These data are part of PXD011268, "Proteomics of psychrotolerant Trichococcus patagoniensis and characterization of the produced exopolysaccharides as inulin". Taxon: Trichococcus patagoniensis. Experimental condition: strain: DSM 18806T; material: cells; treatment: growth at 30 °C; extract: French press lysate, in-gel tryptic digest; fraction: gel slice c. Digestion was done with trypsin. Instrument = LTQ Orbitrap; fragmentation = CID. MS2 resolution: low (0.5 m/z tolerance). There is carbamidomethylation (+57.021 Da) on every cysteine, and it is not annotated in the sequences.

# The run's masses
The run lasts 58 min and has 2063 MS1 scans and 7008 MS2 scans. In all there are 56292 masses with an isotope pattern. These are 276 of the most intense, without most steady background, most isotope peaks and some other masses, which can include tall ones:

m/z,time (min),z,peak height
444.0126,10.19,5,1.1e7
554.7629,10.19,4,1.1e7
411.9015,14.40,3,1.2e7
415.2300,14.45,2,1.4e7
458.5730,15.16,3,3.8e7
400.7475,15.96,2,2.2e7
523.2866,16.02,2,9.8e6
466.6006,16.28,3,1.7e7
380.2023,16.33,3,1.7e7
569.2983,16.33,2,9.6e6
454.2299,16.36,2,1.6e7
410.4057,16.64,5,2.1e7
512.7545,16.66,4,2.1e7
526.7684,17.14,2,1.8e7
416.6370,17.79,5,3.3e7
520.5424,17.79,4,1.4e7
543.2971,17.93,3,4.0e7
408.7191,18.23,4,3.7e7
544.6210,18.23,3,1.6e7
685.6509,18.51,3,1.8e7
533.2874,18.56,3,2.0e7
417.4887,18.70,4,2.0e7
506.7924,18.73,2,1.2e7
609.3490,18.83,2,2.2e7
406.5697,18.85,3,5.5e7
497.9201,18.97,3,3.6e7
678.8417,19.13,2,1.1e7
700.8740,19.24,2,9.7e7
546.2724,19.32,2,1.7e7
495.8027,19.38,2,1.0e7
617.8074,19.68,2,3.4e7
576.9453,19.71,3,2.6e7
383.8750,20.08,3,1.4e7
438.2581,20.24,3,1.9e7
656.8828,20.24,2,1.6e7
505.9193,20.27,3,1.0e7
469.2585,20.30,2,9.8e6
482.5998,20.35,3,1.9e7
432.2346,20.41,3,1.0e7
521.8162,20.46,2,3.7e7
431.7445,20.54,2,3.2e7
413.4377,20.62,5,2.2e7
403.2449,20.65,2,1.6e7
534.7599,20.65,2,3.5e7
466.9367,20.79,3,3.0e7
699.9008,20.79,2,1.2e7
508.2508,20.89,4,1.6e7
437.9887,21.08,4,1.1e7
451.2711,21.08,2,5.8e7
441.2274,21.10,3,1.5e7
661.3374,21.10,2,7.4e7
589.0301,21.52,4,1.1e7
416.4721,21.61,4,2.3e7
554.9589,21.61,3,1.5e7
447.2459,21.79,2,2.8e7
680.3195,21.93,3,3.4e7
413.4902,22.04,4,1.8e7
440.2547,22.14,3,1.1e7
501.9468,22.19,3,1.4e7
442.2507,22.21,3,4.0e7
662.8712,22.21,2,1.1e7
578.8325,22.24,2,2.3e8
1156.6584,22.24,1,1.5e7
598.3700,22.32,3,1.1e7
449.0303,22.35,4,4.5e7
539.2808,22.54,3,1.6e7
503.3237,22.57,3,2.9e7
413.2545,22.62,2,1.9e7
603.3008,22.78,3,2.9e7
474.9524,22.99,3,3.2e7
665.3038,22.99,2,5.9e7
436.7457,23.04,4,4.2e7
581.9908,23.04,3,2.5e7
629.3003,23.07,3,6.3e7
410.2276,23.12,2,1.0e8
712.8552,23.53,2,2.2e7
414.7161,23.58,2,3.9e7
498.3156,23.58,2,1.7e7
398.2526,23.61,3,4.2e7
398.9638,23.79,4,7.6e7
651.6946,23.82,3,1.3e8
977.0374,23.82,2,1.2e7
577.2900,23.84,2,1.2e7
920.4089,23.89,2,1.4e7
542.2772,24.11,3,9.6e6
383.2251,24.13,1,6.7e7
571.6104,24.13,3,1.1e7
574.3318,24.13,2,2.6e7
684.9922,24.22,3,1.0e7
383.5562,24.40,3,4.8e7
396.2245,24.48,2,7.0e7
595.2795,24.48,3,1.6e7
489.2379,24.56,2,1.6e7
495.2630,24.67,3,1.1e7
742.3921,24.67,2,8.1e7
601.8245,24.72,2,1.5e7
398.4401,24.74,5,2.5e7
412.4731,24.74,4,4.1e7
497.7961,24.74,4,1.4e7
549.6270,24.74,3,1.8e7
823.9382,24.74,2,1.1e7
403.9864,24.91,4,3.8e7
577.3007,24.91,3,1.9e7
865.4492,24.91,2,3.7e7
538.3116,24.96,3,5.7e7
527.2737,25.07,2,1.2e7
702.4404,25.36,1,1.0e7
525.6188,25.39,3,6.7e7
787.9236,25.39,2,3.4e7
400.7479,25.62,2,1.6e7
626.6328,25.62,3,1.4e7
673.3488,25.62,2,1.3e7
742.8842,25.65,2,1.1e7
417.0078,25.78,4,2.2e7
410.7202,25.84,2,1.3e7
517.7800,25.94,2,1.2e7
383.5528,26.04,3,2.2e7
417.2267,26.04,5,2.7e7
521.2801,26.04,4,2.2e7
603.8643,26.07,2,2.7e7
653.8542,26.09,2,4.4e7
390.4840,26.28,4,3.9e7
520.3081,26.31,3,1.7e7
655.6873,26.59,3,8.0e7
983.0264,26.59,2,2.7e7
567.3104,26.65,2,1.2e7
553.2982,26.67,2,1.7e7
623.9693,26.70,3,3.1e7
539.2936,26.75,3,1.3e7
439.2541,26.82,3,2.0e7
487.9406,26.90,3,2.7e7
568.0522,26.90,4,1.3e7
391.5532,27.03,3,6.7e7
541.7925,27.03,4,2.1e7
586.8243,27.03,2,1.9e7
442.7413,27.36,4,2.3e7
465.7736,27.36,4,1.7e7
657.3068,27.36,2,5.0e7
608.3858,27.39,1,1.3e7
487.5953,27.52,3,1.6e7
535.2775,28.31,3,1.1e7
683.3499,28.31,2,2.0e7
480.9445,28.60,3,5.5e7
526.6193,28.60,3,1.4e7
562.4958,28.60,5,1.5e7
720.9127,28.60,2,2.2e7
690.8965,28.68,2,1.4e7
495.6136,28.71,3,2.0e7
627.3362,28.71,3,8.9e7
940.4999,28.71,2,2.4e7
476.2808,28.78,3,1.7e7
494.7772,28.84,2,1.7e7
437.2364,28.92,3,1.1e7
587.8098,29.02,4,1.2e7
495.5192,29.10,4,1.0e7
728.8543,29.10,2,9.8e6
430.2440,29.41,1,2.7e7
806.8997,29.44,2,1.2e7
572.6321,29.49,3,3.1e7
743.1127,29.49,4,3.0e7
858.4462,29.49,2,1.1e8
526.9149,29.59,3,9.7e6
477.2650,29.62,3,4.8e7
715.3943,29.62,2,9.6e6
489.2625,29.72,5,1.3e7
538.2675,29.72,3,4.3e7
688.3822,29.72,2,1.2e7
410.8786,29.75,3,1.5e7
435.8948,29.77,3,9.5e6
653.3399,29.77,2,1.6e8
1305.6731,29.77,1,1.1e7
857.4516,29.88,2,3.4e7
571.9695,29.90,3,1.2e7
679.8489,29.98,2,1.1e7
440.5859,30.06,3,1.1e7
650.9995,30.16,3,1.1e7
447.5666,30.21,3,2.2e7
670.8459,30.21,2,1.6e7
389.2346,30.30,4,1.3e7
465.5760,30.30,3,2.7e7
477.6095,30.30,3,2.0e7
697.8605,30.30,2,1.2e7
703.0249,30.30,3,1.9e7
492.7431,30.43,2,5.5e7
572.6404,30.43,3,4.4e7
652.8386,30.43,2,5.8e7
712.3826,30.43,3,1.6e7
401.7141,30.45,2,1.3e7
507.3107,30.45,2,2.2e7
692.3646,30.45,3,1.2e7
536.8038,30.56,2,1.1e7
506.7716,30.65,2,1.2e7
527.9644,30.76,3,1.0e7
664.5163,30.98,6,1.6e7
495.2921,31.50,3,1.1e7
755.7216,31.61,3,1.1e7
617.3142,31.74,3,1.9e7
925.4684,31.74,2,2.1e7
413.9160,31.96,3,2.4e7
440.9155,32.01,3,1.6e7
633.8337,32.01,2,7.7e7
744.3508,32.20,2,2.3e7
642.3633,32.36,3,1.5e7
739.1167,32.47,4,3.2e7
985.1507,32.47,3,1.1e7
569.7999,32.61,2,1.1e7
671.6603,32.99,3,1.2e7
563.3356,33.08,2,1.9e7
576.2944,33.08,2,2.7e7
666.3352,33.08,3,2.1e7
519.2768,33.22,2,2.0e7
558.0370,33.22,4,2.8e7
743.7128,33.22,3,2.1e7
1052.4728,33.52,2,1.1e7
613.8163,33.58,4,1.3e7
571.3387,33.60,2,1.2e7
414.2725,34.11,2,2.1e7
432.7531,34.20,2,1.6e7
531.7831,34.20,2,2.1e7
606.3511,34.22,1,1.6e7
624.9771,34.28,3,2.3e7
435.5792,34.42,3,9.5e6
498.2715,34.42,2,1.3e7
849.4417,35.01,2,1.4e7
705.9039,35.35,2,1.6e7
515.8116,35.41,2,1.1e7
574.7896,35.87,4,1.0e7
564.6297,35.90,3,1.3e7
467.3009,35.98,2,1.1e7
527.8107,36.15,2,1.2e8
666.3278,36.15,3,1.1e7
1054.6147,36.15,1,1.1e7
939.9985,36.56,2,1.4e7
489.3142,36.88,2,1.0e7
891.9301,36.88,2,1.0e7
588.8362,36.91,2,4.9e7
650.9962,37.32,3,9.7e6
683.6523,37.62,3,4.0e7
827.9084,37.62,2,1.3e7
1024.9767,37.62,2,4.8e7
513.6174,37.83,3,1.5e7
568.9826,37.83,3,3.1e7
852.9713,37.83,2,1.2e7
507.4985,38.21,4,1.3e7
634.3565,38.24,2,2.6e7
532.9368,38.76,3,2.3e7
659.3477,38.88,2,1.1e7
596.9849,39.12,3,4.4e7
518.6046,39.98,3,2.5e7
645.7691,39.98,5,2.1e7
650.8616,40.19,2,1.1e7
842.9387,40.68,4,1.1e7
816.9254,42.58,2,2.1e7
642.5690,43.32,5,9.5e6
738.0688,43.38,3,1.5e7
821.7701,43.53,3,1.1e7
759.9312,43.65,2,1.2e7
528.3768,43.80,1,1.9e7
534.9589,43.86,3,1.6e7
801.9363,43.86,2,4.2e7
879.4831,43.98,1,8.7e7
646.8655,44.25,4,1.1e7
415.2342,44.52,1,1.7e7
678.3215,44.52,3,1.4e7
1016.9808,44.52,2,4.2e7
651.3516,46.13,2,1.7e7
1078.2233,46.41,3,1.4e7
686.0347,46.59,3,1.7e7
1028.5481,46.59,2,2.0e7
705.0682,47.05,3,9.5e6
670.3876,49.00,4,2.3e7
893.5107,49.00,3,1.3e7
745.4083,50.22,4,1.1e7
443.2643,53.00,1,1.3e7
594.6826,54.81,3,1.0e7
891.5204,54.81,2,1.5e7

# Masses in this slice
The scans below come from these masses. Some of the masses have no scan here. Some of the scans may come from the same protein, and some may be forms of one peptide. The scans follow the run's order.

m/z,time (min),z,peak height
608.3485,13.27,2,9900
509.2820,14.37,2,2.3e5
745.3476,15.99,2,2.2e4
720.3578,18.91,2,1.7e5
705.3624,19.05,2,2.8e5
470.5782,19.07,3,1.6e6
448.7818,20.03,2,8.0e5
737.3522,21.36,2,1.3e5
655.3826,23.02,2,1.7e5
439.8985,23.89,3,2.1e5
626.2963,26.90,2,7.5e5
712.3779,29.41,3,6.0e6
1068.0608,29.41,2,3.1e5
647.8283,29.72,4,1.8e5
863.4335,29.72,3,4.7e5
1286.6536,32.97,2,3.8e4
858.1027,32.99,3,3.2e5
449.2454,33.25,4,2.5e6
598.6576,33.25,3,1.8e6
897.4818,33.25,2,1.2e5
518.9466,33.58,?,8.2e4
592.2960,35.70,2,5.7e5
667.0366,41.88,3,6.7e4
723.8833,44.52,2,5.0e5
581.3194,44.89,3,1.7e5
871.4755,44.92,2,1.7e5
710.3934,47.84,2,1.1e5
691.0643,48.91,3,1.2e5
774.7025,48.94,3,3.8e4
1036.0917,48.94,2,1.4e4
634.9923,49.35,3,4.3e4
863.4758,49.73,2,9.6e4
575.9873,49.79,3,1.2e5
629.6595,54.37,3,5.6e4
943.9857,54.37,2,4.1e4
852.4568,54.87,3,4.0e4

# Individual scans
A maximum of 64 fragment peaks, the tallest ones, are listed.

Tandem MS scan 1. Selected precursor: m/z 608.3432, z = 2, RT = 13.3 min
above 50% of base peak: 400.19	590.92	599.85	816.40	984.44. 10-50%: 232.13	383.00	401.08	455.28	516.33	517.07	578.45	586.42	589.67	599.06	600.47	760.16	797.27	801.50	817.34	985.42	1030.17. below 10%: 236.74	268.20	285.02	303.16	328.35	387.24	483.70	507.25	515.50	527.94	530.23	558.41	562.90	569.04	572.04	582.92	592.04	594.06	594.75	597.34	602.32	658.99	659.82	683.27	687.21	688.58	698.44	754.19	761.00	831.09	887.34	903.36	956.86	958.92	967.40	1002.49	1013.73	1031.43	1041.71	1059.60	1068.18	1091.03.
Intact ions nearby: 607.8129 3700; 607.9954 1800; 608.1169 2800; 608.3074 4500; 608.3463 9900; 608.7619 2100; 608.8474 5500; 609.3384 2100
Peptide matches:
1. RGADKLITEGR	very high
From: Pseudouridine synthase (C8U37_11830, A0A2T5IEI8)
Interpreted peaks: y2 232.13, b3-NH3 268.20, b3 285.02, b4-NH3 383.00, b4 400.19, b4 isotope 401.08, y10 2+ 530.23, precursor-H2O 2+ 599.06, y7 816.40, y7 isotope 817.34, b9-NH3 967.40, b9 984.44, b9 isotope 985.42, y9 1002.49, y10 1059.60

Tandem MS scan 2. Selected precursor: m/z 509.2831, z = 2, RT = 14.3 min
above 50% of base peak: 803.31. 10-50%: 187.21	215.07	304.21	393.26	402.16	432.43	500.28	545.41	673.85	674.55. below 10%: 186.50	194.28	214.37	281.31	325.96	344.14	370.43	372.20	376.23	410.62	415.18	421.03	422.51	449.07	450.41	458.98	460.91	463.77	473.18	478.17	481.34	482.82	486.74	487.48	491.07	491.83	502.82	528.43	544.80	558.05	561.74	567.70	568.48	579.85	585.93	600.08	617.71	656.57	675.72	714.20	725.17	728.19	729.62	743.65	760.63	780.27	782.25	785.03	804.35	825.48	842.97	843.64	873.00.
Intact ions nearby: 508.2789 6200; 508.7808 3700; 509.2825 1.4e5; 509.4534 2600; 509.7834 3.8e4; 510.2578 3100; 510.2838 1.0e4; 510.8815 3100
Peptide matches:
1. TIEELKER	very high
From: 23S rRNA (Guanosine2251-2'-O)-methyltransferase (C8U37_11167, A0A2T5IJJ1)
Interpreted peaks: a2 187.21, b2 215.07, y2 304.21, b3 344.14, y6-H2O 2+ 393.26, y6 2+ 402.16, y3-NH3 415.18, y3 432.43, y7 2+ 458.98, b4 473.18, precursor-H2O 2+ 500.28, y4 545.41, y5 674.55, y5 isotope 675.72, y6 803.31, y6 isotope 804.35, b7-H2O 825.48, b7 843.64

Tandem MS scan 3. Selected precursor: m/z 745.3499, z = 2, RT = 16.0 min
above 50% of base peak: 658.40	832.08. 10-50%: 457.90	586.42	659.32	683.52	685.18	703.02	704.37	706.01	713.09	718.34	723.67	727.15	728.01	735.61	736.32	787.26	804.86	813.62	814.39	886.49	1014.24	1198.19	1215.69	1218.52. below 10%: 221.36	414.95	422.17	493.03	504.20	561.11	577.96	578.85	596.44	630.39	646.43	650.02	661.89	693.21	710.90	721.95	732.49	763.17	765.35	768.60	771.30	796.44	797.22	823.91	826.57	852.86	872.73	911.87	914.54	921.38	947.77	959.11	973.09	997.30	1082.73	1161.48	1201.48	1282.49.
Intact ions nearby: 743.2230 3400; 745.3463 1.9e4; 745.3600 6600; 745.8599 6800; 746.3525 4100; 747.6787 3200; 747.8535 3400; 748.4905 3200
Peptide matches:
1. ATVGM[Oxidation]QVEPGDDVR	very high
From: Pseudouridine synthase (C8U37_11830, A0A2T5IEI8)
Interpreted peaks: y4 504.20, y5 561.11, y6 658.40, y6 isotope 659.32, b7-H2O 685.18, b7 703.02, precursor-H2O 2+ 736.32, y7 787.26, b8-H2O 814.39, b8 832.08, y8 886.49, y9-NH3 997.30, y9 1014.24, y10 1161.48, y11-NH3 1201.48, y11 1218.52

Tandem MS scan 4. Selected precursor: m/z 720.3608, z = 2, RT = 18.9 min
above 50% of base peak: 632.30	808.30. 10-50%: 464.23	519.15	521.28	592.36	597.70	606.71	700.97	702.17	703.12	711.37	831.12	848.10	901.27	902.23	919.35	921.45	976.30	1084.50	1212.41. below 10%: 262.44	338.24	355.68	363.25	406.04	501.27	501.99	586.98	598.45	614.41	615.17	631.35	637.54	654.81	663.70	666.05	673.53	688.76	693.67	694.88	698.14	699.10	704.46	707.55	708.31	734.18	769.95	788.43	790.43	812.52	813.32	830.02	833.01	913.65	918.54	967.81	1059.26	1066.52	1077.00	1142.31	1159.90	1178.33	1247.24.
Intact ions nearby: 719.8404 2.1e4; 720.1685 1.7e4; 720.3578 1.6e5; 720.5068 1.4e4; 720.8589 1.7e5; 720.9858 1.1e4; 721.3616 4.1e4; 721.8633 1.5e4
Peptide matches:
1. INQYISEAGTTSR	very high
From: Pseudouridine synthase (C8U37_11830, A0A2T5IEI8)
Interpreted peaks: b3-H2O 338.24, y3 363.25, y4 464.23, b4-H2O 501.27, b4 519.15, y5 521.28, y6 592.36, y11 2+ 606.71, b5-H2O 614.41, b5 632.30, b6-NH3 702.17, precursor-H2O 2+ 711.37, y8-H2O 790.43, y8 808.30, b8-H2O 901.27, b8 919.35, y9 921.45, b9 976.30, y10-H2O 1066.52, y10 1084.50, y11 1212.41

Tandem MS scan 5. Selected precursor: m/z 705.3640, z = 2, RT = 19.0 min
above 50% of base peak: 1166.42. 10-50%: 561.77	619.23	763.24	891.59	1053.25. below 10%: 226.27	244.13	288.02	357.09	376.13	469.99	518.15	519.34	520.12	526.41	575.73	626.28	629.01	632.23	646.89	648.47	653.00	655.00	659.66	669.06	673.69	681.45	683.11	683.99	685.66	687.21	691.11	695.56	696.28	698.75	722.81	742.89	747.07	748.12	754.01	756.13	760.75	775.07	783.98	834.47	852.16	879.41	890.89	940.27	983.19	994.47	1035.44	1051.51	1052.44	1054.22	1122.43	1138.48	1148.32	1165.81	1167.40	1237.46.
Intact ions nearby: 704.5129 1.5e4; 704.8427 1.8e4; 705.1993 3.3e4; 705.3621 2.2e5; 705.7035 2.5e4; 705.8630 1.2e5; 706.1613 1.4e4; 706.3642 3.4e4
Peptide matches:
1. TADACGAHGVIIPK	very high
From: 23S rRNA (Guanosine2251-2'-O)-methyltransferase (C8U37_11167, A0A2T5IJJ1)
Interpreted peaks: y2 244.13, y3 357.09, y4 469.99, y10 2+ 526.41, y11 2+ 561.77, y12 2+ 619.23, y6 626.28, b7-H2O 629.01, y13 2+ 655.00, precursor-H2O 2+ 696.28, y7 763.24, b8 783.98, y8 834.47, y9 891.59, b10 940.27, y10 1051.51, y10 isotope 1052.44, b11 1053.25, b11 isotope 1054.22, y11 1122.43, b12-H2O 1148.32, b12 1166.42, b12 isotope 1167.40, y12 1237.46

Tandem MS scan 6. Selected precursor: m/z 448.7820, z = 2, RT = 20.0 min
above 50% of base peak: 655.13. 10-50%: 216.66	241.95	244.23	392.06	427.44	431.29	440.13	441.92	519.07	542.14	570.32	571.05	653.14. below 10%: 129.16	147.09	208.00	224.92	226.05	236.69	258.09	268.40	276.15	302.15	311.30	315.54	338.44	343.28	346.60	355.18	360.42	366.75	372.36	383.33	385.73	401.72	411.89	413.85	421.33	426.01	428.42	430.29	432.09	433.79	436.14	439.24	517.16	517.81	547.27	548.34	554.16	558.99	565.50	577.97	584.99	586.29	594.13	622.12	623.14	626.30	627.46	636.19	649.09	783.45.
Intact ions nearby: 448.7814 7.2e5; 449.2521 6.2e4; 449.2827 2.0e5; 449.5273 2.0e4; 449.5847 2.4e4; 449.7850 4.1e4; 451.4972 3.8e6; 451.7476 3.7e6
Peptide matches:
1. IQIQAVPK	very high
From: 23S rRNA (Guanosine2251-2'-O)-methyltransferase (C8U37_11167, A0A2T5IJJ1)
Interpreted peaks: y1 147.09, b2-NH3 224.92, b2 241.95, y2 244.23, b3 355.18, y7 2+ 392.06, y5 542.14, b5 554.16, b6-NH3 636.19, b6 653.14, y6 655.13, y7 783.45

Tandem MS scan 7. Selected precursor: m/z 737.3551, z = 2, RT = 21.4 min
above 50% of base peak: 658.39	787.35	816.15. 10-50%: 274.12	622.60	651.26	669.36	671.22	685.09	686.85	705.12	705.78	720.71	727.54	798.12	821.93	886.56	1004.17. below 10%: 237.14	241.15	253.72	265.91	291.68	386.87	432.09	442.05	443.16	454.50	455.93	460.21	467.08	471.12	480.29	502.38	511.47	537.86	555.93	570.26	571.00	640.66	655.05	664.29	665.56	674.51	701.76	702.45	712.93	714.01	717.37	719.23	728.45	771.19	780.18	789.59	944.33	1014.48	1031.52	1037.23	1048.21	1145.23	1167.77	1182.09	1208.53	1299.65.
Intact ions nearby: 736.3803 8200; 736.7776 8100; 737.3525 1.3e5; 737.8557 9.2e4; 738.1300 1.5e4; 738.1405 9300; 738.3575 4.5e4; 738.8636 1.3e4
Relative to scan 3, this peptide measures about 15.99 Da lighter. Recurring here: scan 3's y6, y7, y8 and y9. Shifted by that mass: scan 3's b8 to 816.15.
Peptide matches:
1. ATVGMQVEPGDDVR	very high
From: Pseudouridine synthase (C8U37_11830, A0A2T5IEI8)
Interpreted peaks: y2 274.12, a5 432.09, b5 460.21, b6-H2O 570.26, y12 2+ 651.26, y6 658.39, b7-H2O 669.36, y7 787.35, b8 816.15, y8 886.56, y9 1014.48, b13 1299.65

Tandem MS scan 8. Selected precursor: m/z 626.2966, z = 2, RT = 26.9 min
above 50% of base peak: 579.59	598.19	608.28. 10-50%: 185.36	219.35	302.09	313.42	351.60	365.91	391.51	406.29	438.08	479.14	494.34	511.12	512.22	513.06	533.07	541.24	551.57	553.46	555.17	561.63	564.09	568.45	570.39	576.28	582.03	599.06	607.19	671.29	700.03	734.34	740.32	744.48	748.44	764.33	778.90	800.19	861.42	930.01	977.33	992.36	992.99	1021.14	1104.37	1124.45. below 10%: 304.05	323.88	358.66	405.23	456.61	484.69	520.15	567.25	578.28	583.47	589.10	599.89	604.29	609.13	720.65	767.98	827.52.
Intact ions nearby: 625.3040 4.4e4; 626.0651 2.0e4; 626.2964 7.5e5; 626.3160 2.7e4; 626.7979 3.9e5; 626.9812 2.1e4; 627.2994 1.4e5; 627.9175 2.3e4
Peptide matches:
1. KMMPFVNEQQ	high
From: Ketol-acid reductoisomerase (NADP(+)) (ilvC, A0A2T5IKW6)
Interpreted peaks: b6 734.34, y6 764.33, y7 861.42, b8 977.33, y8 992.36

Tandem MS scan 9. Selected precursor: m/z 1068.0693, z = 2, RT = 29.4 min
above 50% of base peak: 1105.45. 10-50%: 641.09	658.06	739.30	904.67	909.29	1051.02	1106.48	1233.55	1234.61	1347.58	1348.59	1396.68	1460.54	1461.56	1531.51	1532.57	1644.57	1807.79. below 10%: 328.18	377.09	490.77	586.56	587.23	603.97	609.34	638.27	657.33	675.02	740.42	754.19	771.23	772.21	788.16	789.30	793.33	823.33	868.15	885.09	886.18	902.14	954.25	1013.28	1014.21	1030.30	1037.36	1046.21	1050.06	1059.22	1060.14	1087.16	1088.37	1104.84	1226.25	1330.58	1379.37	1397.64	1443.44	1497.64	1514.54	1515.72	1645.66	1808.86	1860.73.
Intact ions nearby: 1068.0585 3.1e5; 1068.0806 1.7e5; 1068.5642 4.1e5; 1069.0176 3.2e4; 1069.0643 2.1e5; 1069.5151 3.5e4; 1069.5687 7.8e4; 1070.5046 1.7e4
Peptide matches:
1. NNVYIALNKPVGITCTTEK	very high
From: Pseudouridine synthase (C8U37_11830, A0A2T5IEI8)
Interpreted peaks: b3 328.18, y3 377.09, b5-NH3 587.23, y5 638.27, b6-H2O 657.33, b6-NH3 658.06, b6 675.02, y6 739.30, y6 isotope 740.42, b7-NH3 771.23, b7-NH3 isotope 772.21, b7 788.16, b7 isotope 789.30, y16 2+ 904.67, y8 909.29, y17 2+ 954.25, b9 1030.30, precursor-H2O 2+ 1059.22, y10 1105.45, y10 isotope 1106.48, y11 1233.55, y11 isotope 1234.61, y12-NH3 1330.58, y12 1347.58, y12 isotope 1348.59, b13 1396.68, b13 isotope 1397.64, y13 1460.54, y13 isotope 1461.56, b14 1497.64, y14 1531.51, y14 isotope 1532.57, y15 1644.57, y15 isotope 1645.66, y16 1807.79, y16 isotope 1808.86

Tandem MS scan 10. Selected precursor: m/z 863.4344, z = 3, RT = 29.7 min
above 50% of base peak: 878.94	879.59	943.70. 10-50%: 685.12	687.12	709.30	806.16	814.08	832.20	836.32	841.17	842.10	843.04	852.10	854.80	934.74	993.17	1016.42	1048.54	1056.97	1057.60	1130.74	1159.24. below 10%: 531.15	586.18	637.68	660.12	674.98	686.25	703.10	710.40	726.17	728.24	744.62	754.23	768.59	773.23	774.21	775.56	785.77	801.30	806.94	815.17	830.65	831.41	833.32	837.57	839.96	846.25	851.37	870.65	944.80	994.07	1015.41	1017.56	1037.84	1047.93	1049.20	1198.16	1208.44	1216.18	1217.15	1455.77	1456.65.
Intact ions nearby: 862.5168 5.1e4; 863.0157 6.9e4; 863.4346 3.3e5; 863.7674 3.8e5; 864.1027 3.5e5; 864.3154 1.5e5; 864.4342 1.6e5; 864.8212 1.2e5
Peptide matches:
1. ATVGM[Oxidation]QVEPGDDVRVNGNQIFVAR	very high
From: Pseudouridine synthase (C8U37_11830, A0A2T5IEI8)
Interpreted peaks: y12 2+ 687.12, b7 703.10, y13 2+ 744.62, y22 3+ 806.16, b8 832.20, b8 isotope 833.32, y16 2+ 878.94, y17-H2O 2+ 934.74, y17 2+ 943.70, y18 2+ 993.17, b20 2+ 1049.20, y19 2+ 1056.97, y20 2+ 1130.74, y21 2+ 1159.24

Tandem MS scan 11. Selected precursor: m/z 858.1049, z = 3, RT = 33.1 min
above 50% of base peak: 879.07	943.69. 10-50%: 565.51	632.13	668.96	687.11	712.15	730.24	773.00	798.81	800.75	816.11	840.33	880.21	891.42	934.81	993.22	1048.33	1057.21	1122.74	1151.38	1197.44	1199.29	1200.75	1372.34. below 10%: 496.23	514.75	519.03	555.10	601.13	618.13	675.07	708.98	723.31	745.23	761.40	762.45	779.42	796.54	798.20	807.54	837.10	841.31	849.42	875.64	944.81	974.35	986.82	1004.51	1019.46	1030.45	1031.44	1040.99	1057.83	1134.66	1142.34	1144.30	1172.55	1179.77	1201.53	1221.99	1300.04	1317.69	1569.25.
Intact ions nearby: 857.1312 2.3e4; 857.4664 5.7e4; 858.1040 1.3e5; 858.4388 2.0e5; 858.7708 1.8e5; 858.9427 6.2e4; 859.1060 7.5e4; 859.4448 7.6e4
Against scan 10, this peptide measures about 15.99 Da lighter. Recurring here: scan 10's y16 2+, y17 2+ and y18 2+. Moved by the same mass, divided by the ion's charge: that scan's b7 to 687.11, b8 to 816.11, b20 2+ to 1040.99, y20 2+ to 1122.74, y21 2+ to 1151.38.
Peptide matches:
1. ATVGMQVEPGDDVRVNGNQIFVAR	high
From: Pseudouridine synthase (C8U37_11830, A0A2T5IEI8)
Interpreted peaks: b7 687.11, b8-H2O 798.20, y22 3+ 800.75, b8 816.11, y16 2+ 879.07, y17-NH3 2+ or y17-H2O 2+ 934.81, y17 2+ 943.69, y18 2+ 993.22, b20 2+ 1040.99, y19-NH3 2+ or y19-H2O 2+ 1048.33, y19 2+ or a11 1057.21, y20 2+ 1122.74, y21 2+ 1151.38, b23 2+ 1199.29, y22 2+ 1200.75, y12 1372.34

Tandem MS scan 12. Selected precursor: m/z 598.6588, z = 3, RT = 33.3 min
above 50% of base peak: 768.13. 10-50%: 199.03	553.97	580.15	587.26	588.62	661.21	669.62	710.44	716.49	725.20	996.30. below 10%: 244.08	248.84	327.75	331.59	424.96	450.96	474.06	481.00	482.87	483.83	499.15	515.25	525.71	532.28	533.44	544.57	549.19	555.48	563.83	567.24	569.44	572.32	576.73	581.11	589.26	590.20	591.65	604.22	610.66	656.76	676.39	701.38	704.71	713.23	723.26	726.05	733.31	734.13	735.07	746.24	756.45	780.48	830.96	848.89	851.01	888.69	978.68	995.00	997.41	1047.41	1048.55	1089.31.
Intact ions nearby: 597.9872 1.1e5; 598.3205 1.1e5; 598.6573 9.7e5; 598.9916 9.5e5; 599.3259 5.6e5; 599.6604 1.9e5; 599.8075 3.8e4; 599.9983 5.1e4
Peptide matches:
1. MKDVLTDIQTGAFAKR	high
From: Ketol-acid reductoisomerase (NADP(+)) (ilvC, A0A2T5IKW6)
Interpreted peaks: y10 2+ 553.97, b5 587.26, y12 2+ 661.21, y13 2+ 710.44, y7-NH3 733.31, y14 2+ 768.13

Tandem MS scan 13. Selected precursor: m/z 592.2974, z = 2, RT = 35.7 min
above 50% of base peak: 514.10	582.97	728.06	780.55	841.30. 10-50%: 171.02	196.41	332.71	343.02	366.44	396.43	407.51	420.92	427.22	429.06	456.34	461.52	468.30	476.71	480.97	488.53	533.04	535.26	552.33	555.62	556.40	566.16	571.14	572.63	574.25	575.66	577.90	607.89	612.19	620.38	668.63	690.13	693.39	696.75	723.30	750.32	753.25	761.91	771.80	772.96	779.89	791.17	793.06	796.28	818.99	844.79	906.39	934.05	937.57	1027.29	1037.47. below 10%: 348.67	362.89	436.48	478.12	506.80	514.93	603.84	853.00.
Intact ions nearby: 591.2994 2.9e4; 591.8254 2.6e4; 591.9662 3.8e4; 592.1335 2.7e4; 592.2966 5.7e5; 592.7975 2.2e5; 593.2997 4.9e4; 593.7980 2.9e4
Peptide matches:
1. GVWIYATDMK	very high
From: 23S rRNA (Guanosine2251-2'-O)-methyltransferase (C8U37_11167, A0A2T5IJJ1)
Interpreted peaks: b3 343.02, y8 2+ 514.10, precursor-H2O 2+ 582.97, b6 690.13, y6 728.06, b7 791.17, y7 841.30, b8 906.39, y8 1027.29, b9 1037.47

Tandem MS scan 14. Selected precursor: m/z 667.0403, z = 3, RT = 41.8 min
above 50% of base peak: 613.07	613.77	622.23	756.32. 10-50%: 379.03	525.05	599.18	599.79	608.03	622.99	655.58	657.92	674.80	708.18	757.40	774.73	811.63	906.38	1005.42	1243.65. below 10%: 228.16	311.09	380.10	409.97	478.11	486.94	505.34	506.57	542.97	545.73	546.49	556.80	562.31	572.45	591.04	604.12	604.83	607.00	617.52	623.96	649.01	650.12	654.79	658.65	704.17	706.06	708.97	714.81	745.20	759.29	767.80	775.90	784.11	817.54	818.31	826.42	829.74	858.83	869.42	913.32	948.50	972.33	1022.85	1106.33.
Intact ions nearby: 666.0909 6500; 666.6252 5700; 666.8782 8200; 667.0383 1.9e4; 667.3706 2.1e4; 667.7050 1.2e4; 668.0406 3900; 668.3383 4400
Peptide matches:
1. TRIM[Oxidation]NINLGTLPIGQWR	high
From: Pseudouridine synthase (C8U37_11830, A0A2T5IEI8)
Interpreted peaks: y6 2+ 379.03, b8 2+ 486.94, b11-H2O 2+ or b11-NH3 2+ 613.77, b11 2+ 622.23, b6 745.20, y6 756.32, y6 isotope 757.40, y7 869.42, b16 2+ 913.32, b8 972.33, b11 1243.65

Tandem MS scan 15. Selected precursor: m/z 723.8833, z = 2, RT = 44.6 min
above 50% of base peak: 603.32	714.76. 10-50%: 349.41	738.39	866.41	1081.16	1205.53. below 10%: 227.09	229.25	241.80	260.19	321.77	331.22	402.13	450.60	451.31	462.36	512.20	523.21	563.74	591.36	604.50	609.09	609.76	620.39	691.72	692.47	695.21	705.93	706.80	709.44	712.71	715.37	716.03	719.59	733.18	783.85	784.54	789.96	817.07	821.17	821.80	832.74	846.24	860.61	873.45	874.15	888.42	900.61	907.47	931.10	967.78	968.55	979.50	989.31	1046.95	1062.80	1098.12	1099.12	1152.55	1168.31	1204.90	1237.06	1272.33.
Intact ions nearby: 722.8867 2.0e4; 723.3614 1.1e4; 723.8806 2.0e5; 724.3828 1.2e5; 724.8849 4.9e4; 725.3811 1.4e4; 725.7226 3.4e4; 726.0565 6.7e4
Peptide matches:
1. QLPELQEFLSSR	very high
From: Putative patatin/cPLA2 family phospholipase (C8U37_10845, A0A2T5IKX4)
Interpreted peaks: b2 241.80, y3 349.41, y4 462.36, y10 2+ 603.32, b6-NH3 692.47, precursor-H2O 2+ 714.76, y6 738.39, y7 866.41, y8 979.50, y10 1205.53

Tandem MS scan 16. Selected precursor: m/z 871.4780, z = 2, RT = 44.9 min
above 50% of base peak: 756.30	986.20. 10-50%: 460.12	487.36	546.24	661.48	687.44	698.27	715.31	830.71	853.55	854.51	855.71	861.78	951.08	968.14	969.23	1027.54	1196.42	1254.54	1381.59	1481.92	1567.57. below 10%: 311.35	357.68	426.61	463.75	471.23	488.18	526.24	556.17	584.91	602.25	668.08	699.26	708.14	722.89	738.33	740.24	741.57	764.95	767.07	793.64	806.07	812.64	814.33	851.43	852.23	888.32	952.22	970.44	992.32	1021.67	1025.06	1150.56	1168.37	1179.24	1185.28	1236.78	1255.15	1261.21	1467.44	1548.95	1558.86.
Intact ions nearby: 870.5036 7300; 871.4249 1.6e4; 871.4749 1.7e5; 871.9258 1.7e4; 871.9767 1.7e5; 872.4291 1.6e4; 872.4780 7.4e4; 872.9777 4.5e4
Against scan 14, this peptide measures about 257.16 Da lighter. Recurring here: that scan's y6. Moved by the same mass: that scan's b8 to 715.31 (b6 here), b11 to 986.20 (b9 here).
Peptide matches:
1. IM[Oxidation]NINLGTLPIGQWR	very high
From: Pseudouridine synthase (C8U37_11830, A0A2T5IEI8)
Interpreted peaks: a4 460.12, y4 546.24, b5 602.25, a6 687.44, b6-NH3 698.27, b6-NH3 isotope 699.26, b6 715.31, y6-H2O 738.33, y13 2+ 741.57, y6 756.30, y7-H2O 851.43, b9 986.20, y9 1027.54, b11 1196.42, y11 1254.54, b13 1381.59, y13 1481.92, b14 1567.57

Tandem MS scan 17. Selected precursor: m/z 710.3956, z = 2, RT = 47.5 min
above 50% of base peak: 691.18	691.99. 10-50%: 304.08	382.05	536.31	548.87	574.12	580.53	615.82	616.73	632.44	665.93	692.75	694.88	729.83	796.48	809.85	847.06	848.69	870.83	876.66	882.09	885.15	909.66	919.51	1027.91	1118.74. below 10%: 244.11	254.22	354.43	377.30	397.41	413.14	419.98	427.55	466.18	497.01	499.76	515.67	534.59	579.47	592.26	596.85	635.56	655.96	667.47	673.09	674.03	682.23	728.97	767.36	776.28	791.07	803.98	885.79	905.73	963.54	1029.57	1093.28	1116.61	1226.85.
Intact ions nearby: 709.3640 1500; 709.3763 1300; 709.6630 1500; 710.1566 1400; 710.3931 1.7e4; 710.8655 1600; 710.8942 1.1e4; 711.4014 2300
Peptide matches:
1. GVFCAGVINTLLR	high
From: Putative patatin/cPLA2 family phospholipase (C8U37_10845, A0A2T5IKX4)
Interpreted peaks: b3 304.08, b6-H2O 574.12, b6 592.26, y11 2+ 632.44, b7-H2O or y12-H2O 2+ 673.09, b7 691.18, y10 1116.61

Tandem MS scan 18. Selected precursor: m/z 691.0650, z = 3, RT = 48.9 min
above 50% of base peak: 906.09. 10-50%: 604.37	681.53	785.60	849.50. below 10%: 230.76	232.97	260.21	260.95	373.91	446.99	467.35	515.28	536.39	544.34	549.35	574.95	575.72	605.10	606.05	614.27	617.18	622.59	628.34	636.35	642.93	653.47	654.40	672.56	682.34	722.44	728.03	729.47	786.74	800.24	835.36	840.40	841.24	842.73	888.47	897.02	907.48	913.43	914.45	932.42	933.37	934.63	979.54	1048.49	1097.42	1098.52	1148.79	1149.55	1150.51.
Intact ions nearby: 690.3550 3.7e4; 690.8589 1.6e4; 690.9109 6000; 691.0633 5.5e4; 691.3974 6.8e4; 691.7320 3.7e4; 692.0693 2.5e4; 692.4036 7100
Peptide matches:
1. LFIQDGLGGEKLGDIIALAK	very high
From: 23S rRNA (Guanosine2251-2'-O)-methyltransferase (C8U37_11167, A0A2T5IJJ1)
Interpreted peaks: y18 3+ 604.37, b12 2+ 636.35, y13 2+ 642.93, y19 3+ 653.47, b14 2+ 722.44, y15 2+ 728.03, y16 2+ 785.60, y17 2+ 849.50, y18 2+ 906.09, y19 2+ 979.54

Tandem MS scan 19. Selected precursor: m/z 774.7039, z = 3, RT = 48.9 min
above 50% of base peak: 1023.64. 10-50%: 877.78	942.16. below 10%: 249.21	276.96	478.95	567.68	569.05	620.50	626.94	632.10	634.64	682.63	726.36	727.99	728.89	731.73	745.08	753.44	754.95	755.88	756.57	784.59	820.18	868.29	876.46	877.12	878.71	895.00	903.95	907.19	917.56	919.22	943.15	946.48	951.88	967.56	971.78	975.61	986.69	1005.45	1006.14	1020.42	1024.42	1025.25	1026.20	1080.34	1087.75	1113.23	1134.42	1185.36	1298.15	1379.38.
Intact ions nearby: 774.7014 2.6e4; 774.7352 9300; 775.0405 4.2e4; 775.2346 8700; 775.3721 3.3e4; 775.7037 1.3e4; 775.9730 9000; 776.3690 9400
Peptide matches:
1. YIYEDAITTDIPFHFDSFK	very high
From: Putative patatin/cPLA2 family phospholipase (C8U37_10845, A0A2T5IKX4)
Interpreted peaks: y17 3+ 682.63, y12 2+ 727.99, y15 2+ 877.78, y16 2+ 942.16, b16 2+ 971.78, y17 2+ 1023.64, b10 1185.36

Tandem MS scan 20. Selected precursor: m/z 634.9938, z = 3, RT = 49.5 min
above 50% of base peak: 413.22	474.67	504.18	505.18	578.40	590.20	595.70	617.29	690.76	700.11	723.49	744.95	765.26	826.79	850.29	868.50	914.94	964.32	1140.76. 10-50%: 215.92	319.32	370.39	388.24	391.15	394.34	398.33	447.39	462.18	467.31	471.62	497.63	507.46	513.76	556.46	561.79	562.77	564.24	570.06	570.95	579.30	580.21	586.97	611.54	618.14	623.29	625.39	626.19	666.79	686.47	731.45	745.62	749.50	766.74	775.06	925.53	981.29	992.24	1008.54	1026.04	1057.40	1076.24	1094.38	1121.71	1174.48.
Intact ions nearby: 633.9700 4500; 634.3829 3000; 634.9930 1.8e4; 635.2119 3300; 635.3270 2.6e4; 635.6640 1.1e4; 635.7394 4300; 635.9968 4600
Peptide matches:
1. QWDTTLPLAM[Oxidation]IIGNEGK	high
From: 23S rRNA (Guanosine2251-2'-O)-methyltransferase (C8U37_11167, A0A2T5IJJ1)
Interpreted peaks: y4 447.39, y9 2+ 474.67, y5 504.18, b9 2+ 513.76, b10-H2O 2+ 578.40, y11 2+ 580.21, y6 617.29, y6 isotope 618.14, b15 2+ 850.29, b9-H2O 1008.54

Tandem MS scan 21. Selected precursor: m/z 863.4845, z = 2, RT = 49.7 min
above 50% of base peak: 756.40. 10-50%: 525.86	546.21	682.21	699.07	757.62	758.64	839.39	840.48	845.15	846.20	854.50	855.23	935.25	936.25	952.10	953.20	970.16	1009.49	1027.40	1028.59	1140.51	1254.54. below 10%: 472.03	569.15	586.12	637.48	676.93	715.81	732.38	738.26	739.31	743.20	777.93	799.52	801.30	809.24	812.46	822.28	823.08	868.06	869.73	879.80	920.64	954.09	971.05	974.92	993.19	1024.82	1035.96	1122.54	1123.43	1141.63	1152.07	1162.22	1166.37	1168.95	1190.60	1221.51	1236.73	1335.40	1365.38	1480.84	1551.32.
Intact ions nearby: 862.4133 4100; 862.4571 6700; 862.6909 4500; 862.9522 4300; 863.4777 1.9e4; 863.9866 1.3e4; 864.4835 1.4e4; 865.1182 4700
Compared with scan 16, this peptide measures about 15.99 Da lighter. The peaks in common include scan 16's y4, y9 and y11. Moved by the same mass: that scan's b5 to 586.12, b6 to 699.07.
Peptide matches:
1. IMNINLGTLPIGQWR	very high
From: Pseudouridine synthase (C8U37_11830, A0A2T5IEI8)
Interpreted peaks: y4 546.21, b5-NH3 569.15, b5 586.12, b6-NH3 682.21, b6 699.07, y6 or b7 756.40, b8-H2O 839.39, precursor-H2O 2+ 854.50, precursor-NH3 2+ 855.23, y8 970.16, y8 isotope 971.05, y9-H2O 1009.49, y9 1027.40, y9 isotope 1028.59, y10-H2O 1122.54, y10-NH3 1123.43, y10 1140.51, y10 isotope 1141.63, y11 1254.54

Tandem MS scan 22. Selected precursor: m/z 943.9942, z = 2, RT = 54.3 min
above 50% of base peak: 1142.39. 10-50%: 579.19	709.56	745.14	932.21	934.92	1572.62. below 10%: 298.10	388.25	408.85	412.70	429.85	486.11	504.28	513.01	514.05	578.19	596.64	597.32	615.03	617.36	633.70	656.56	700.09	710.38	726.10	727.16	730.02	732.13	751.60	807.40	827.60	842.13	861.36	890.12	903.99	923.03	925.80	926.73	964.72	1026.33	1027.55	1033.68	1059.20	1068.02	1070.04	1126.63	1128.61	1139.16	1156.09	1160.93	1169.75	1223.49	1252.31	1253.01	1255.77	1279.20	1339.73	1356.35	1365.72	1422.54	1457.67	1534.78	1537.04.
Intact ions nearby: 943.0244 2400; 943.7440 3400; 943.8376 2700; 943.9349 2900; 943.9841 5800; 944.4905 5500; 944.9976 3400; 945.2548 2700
Peptide matches:
1. QWDTTLPLAMIIGNEGK	very high
From: 23S rRNA (Guanosine2251-2'-O)-methyltransferase (C8U37_11167, A0A2T5IJJ1)
Interpreted peaks: b2-NH3 298.10, y5-H2O 486.11, b4-H2O 513.01, b4-NH3 514.05, b5-NH3 615.03, b6-H2O 727.16, b6 745.14, b7 842.13, y8 861.36, y9 932.21, precursor-H2O 2+ 934.92, b9 1026.33, y10-H2O 1027.55, y11 1142.39, b11-H2O 1252.31, b13-H2O 1422.54, y14 1457.67, y15 1572.62

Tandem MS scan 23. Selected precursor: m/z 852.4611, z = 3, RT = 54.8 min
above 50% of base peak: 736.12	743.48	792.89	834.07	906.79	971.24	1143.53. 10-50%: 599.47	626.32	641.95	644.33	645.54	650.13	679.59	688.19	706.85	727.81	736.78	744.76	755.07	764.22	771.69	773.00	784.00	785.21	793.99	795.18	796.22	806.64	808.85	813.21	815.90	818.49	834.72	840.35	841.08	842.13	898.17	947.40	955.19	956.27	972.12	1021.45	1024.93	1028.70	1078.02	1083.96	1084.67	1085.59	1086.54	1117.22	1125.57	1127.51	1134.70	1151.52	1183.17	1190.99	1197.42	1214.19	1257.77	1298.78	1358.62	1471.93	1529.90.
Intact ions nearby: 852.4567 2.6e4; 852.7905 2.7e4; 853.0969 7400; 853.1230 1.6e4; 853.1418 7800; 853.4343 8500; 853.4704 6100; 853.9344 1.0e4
Peptide matches:
1. LDKDSEGLILLTNDGDIVNEILR	very high
From: Pseudouridine synthase (C8U37_11830, A0A2T5IEI8)
Interpreted peaks: b11 2+ 599.47, y5-H2O 626.32, y5 644.33, b12 2+ 650.13, y12 2+ 679.59, b6 688.19, b13 2+ 706.85, y13 2+ 736.12, y6 743.48, b14 2+ 764.22, b15-H2O 2+ or y14-H2O 2+ 784.00, y14 2+ or b15 2+ 792.89, b8-H2O or y15-H2O 2+ 840.35, b17 2+ 906.79, b18 2+ 956.27, y8 or b9 971.24, y9 1028.70, b20 2+ 1078.02, b10 1084.67, y10-H2O or b21-H2O 2+ 1125.57, b21 2+ 1134.70, y10 1143.53, b22 2+ 1190.99, b11 1197.42, y11 1257.77, b12 1298.78, y12 1358.62

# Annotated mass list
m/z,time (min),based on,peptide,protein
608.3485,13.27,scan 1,RGADKLITEGR,Pseudouridine synthase (A0A2T5IEI8)
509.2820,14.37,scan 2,TIEELKER,23S rRNA (Guanosine2251-2'-O)-methyltransferase (A0A2T5IJJ1)
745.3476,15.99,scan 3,ATVGM[Oxidation]QVEPGDDVR,Pseudouridine synthase (A0A2T5IEI8)
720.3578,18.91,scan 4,INQYISEAGTTSR,Pseudouridine synthase (A0A2T5IEI8)
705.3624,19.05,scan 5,TADACGAHGVIIPK,23S rRNA (Guanosine2251-2'-O)-methyltransferase (A0A2T5IJJ1)
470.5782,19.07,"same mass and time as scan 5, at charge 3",TADACGAHGVIIPK,23S rRNA (Guanosine2251-2'-O)-methyltransferase (A0A2T5IJJ1)
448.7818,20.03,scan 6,IQIQAVPK,23S rRNA (Guanosine2251-2'-O)-methyltransferase (A0A2T5IJJ1)
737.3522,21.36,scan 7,ATVGMQVEPGDDVR,Pseudouridine synthase (A0A2T5IEI8)
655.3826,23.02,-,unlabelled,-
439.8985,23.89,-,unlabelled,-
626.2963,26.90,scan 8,KMMPFVNEQQ,ilvC
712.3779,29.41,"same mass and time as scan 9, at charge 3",NNVYIALNKPVGITCTTEK,Pseudouridine synthase (A0A2T5IEI8)
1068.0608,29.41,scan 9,NNVYIALNKPVGITCTTEK,Pseudouridine synthase (A0A2T5IEI8)
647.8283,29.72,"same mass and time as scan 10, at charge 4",ATVGM[Oxidation]QVEPGDDVRVNGNQIFVAR,Pseudouridine synthase (A0A2T5IEI8)
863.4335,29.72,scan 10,ATVGM[Oxidation]QVEPGDDVRVNGNQIFVAR,Pseudouridine synthase (A0A2T5IEI8)
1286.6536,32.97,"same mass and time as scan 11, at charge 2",ATVGMQVEPGDDVRVNGNQIFVAR,Pseudouridine synthase (A0A2T5IEI8)
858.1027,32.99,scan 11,ATVGMQVEPGDDVRVNGNQIFVAR,Pseudouridine synthase (A0A2T5IEI8)
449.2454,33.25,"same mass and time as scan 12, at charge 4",MKDVLTDIQTGAFAKR,ilvC
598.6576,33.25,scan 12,MKDVLTDIQTGAFAKR,ilvC
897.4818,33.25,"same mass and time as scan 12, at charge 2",MKDVLTDIQTGAFAKR,ilvC
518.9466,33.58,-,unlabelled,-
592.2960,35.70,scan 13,GVWIYATDMK,23S rRNA (Guanosine2251-2'-O)-methyltransferase (A0A2T5IJJ1)
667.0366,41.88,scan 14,TRIM[Oxidation]NINLGTLPIGQWR,Pseudouridine synthase (A0A2T5IEI8)
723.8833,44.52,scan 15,QLPELQEFLSSR,Putative patatin/cPLA2 family phospholipase (A0A2T5IKX4)
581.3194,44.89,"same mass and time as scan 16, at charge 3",IM[Oxidation]NINLGTLPIGQWR,Pseudouridine synthase (A0A2T5IEI8)
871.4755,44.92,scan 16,IM[Oxidation]NINLGTLPIGQWR,Pseudouridine synthase (A0A2T5IEI8)
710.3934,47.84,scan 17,GVFCAGVINTLLR,Putative patatin/cPLA2 family phospholipase (A0A2T5IKX4)
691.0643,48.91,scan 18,LFIQDGLGGEKLGDIIALAK,23S rRNA (Guanosine2251-2'-O)-methyltransferase (A0A2T5IJJ1)
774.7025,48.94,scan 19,YIYEDAITTDIPFHFDSFK,Putative patatin/cPLA2 family phospholipase (A0A2T5IKX4)
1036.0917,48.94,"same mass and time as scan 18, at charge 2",LFIQDGLGGEKLGDIIALAK,23S rRNA (Guanosine2251-2'-O)-methyltransferase (A0A2T5IJJ1)
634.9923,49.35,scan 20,QWDTTLPLAM[Oxidation]IIGNEGK,23S rRNA (Guanosine2251-2'-O)-methyltransferase (A0A2T5IJJ1)
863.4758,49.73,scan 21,IMNINLGTLPIGQWR,Pseudouridine synthase (A0A2T5IEI8)
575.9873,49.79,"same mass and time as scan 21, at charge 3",IMNINLGTLPIGQWR,Pseudouridine synthase (A0A2T5IEI8)
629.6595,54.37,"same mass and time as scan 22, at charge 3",QWDTTLPLAMIIGNEGK,23S rRNA (Guanosine2251-2'-O)-methyltransferase (A0A2T5IJJ1)
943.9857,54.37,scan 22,QWDTTLPLAMIIGNEGK,23S rRNA (Guanosine2251-2'-O)-methyltransferase (A0A2T5IJJ1)
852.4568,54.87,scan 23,LDKDSEGLILLTNDGDIVNEILR,Pseudouridine synthase (A0A2T5IEI8)

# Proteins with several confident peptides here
- Scans 1, 3, 4, 7, 9, 10, 11, 14, 16, 21 and 23: 8 peptides of Pseudouridine synthase (C8U37_11830, A0A2T5IEI8). These scans cover residues 3-26, 34-76, 98-120 and 198-214 of its 235 residues.
- Scans 2, 5, 6, 13, 18, 20 and 22: 6 peptides of 23S rRNA (Guanosine2251-2'-O)-methyltransferase (C8U37_11167, A0A2T5IJJ1). These scans cover residues 63-82, 86-93, 154-167, 199-216 and 222-238 of its 282 residues.
- Scans 8 and 12: 2 peptides of Ketol-acid reductoisomerase (NADP(+)) (ilvC, A0A2T5IKW6). These scans cover residues 274-289 and 322-331 of its 331 residues.
- Scans 15, 17 and 19: 3 peptides of Putative patatin/cPLA2 family phospholipase (C8U37_10845, A0A2T5IKX4). These scans cover residues 19-31, 90-108 and 278-289 of its 289 residues.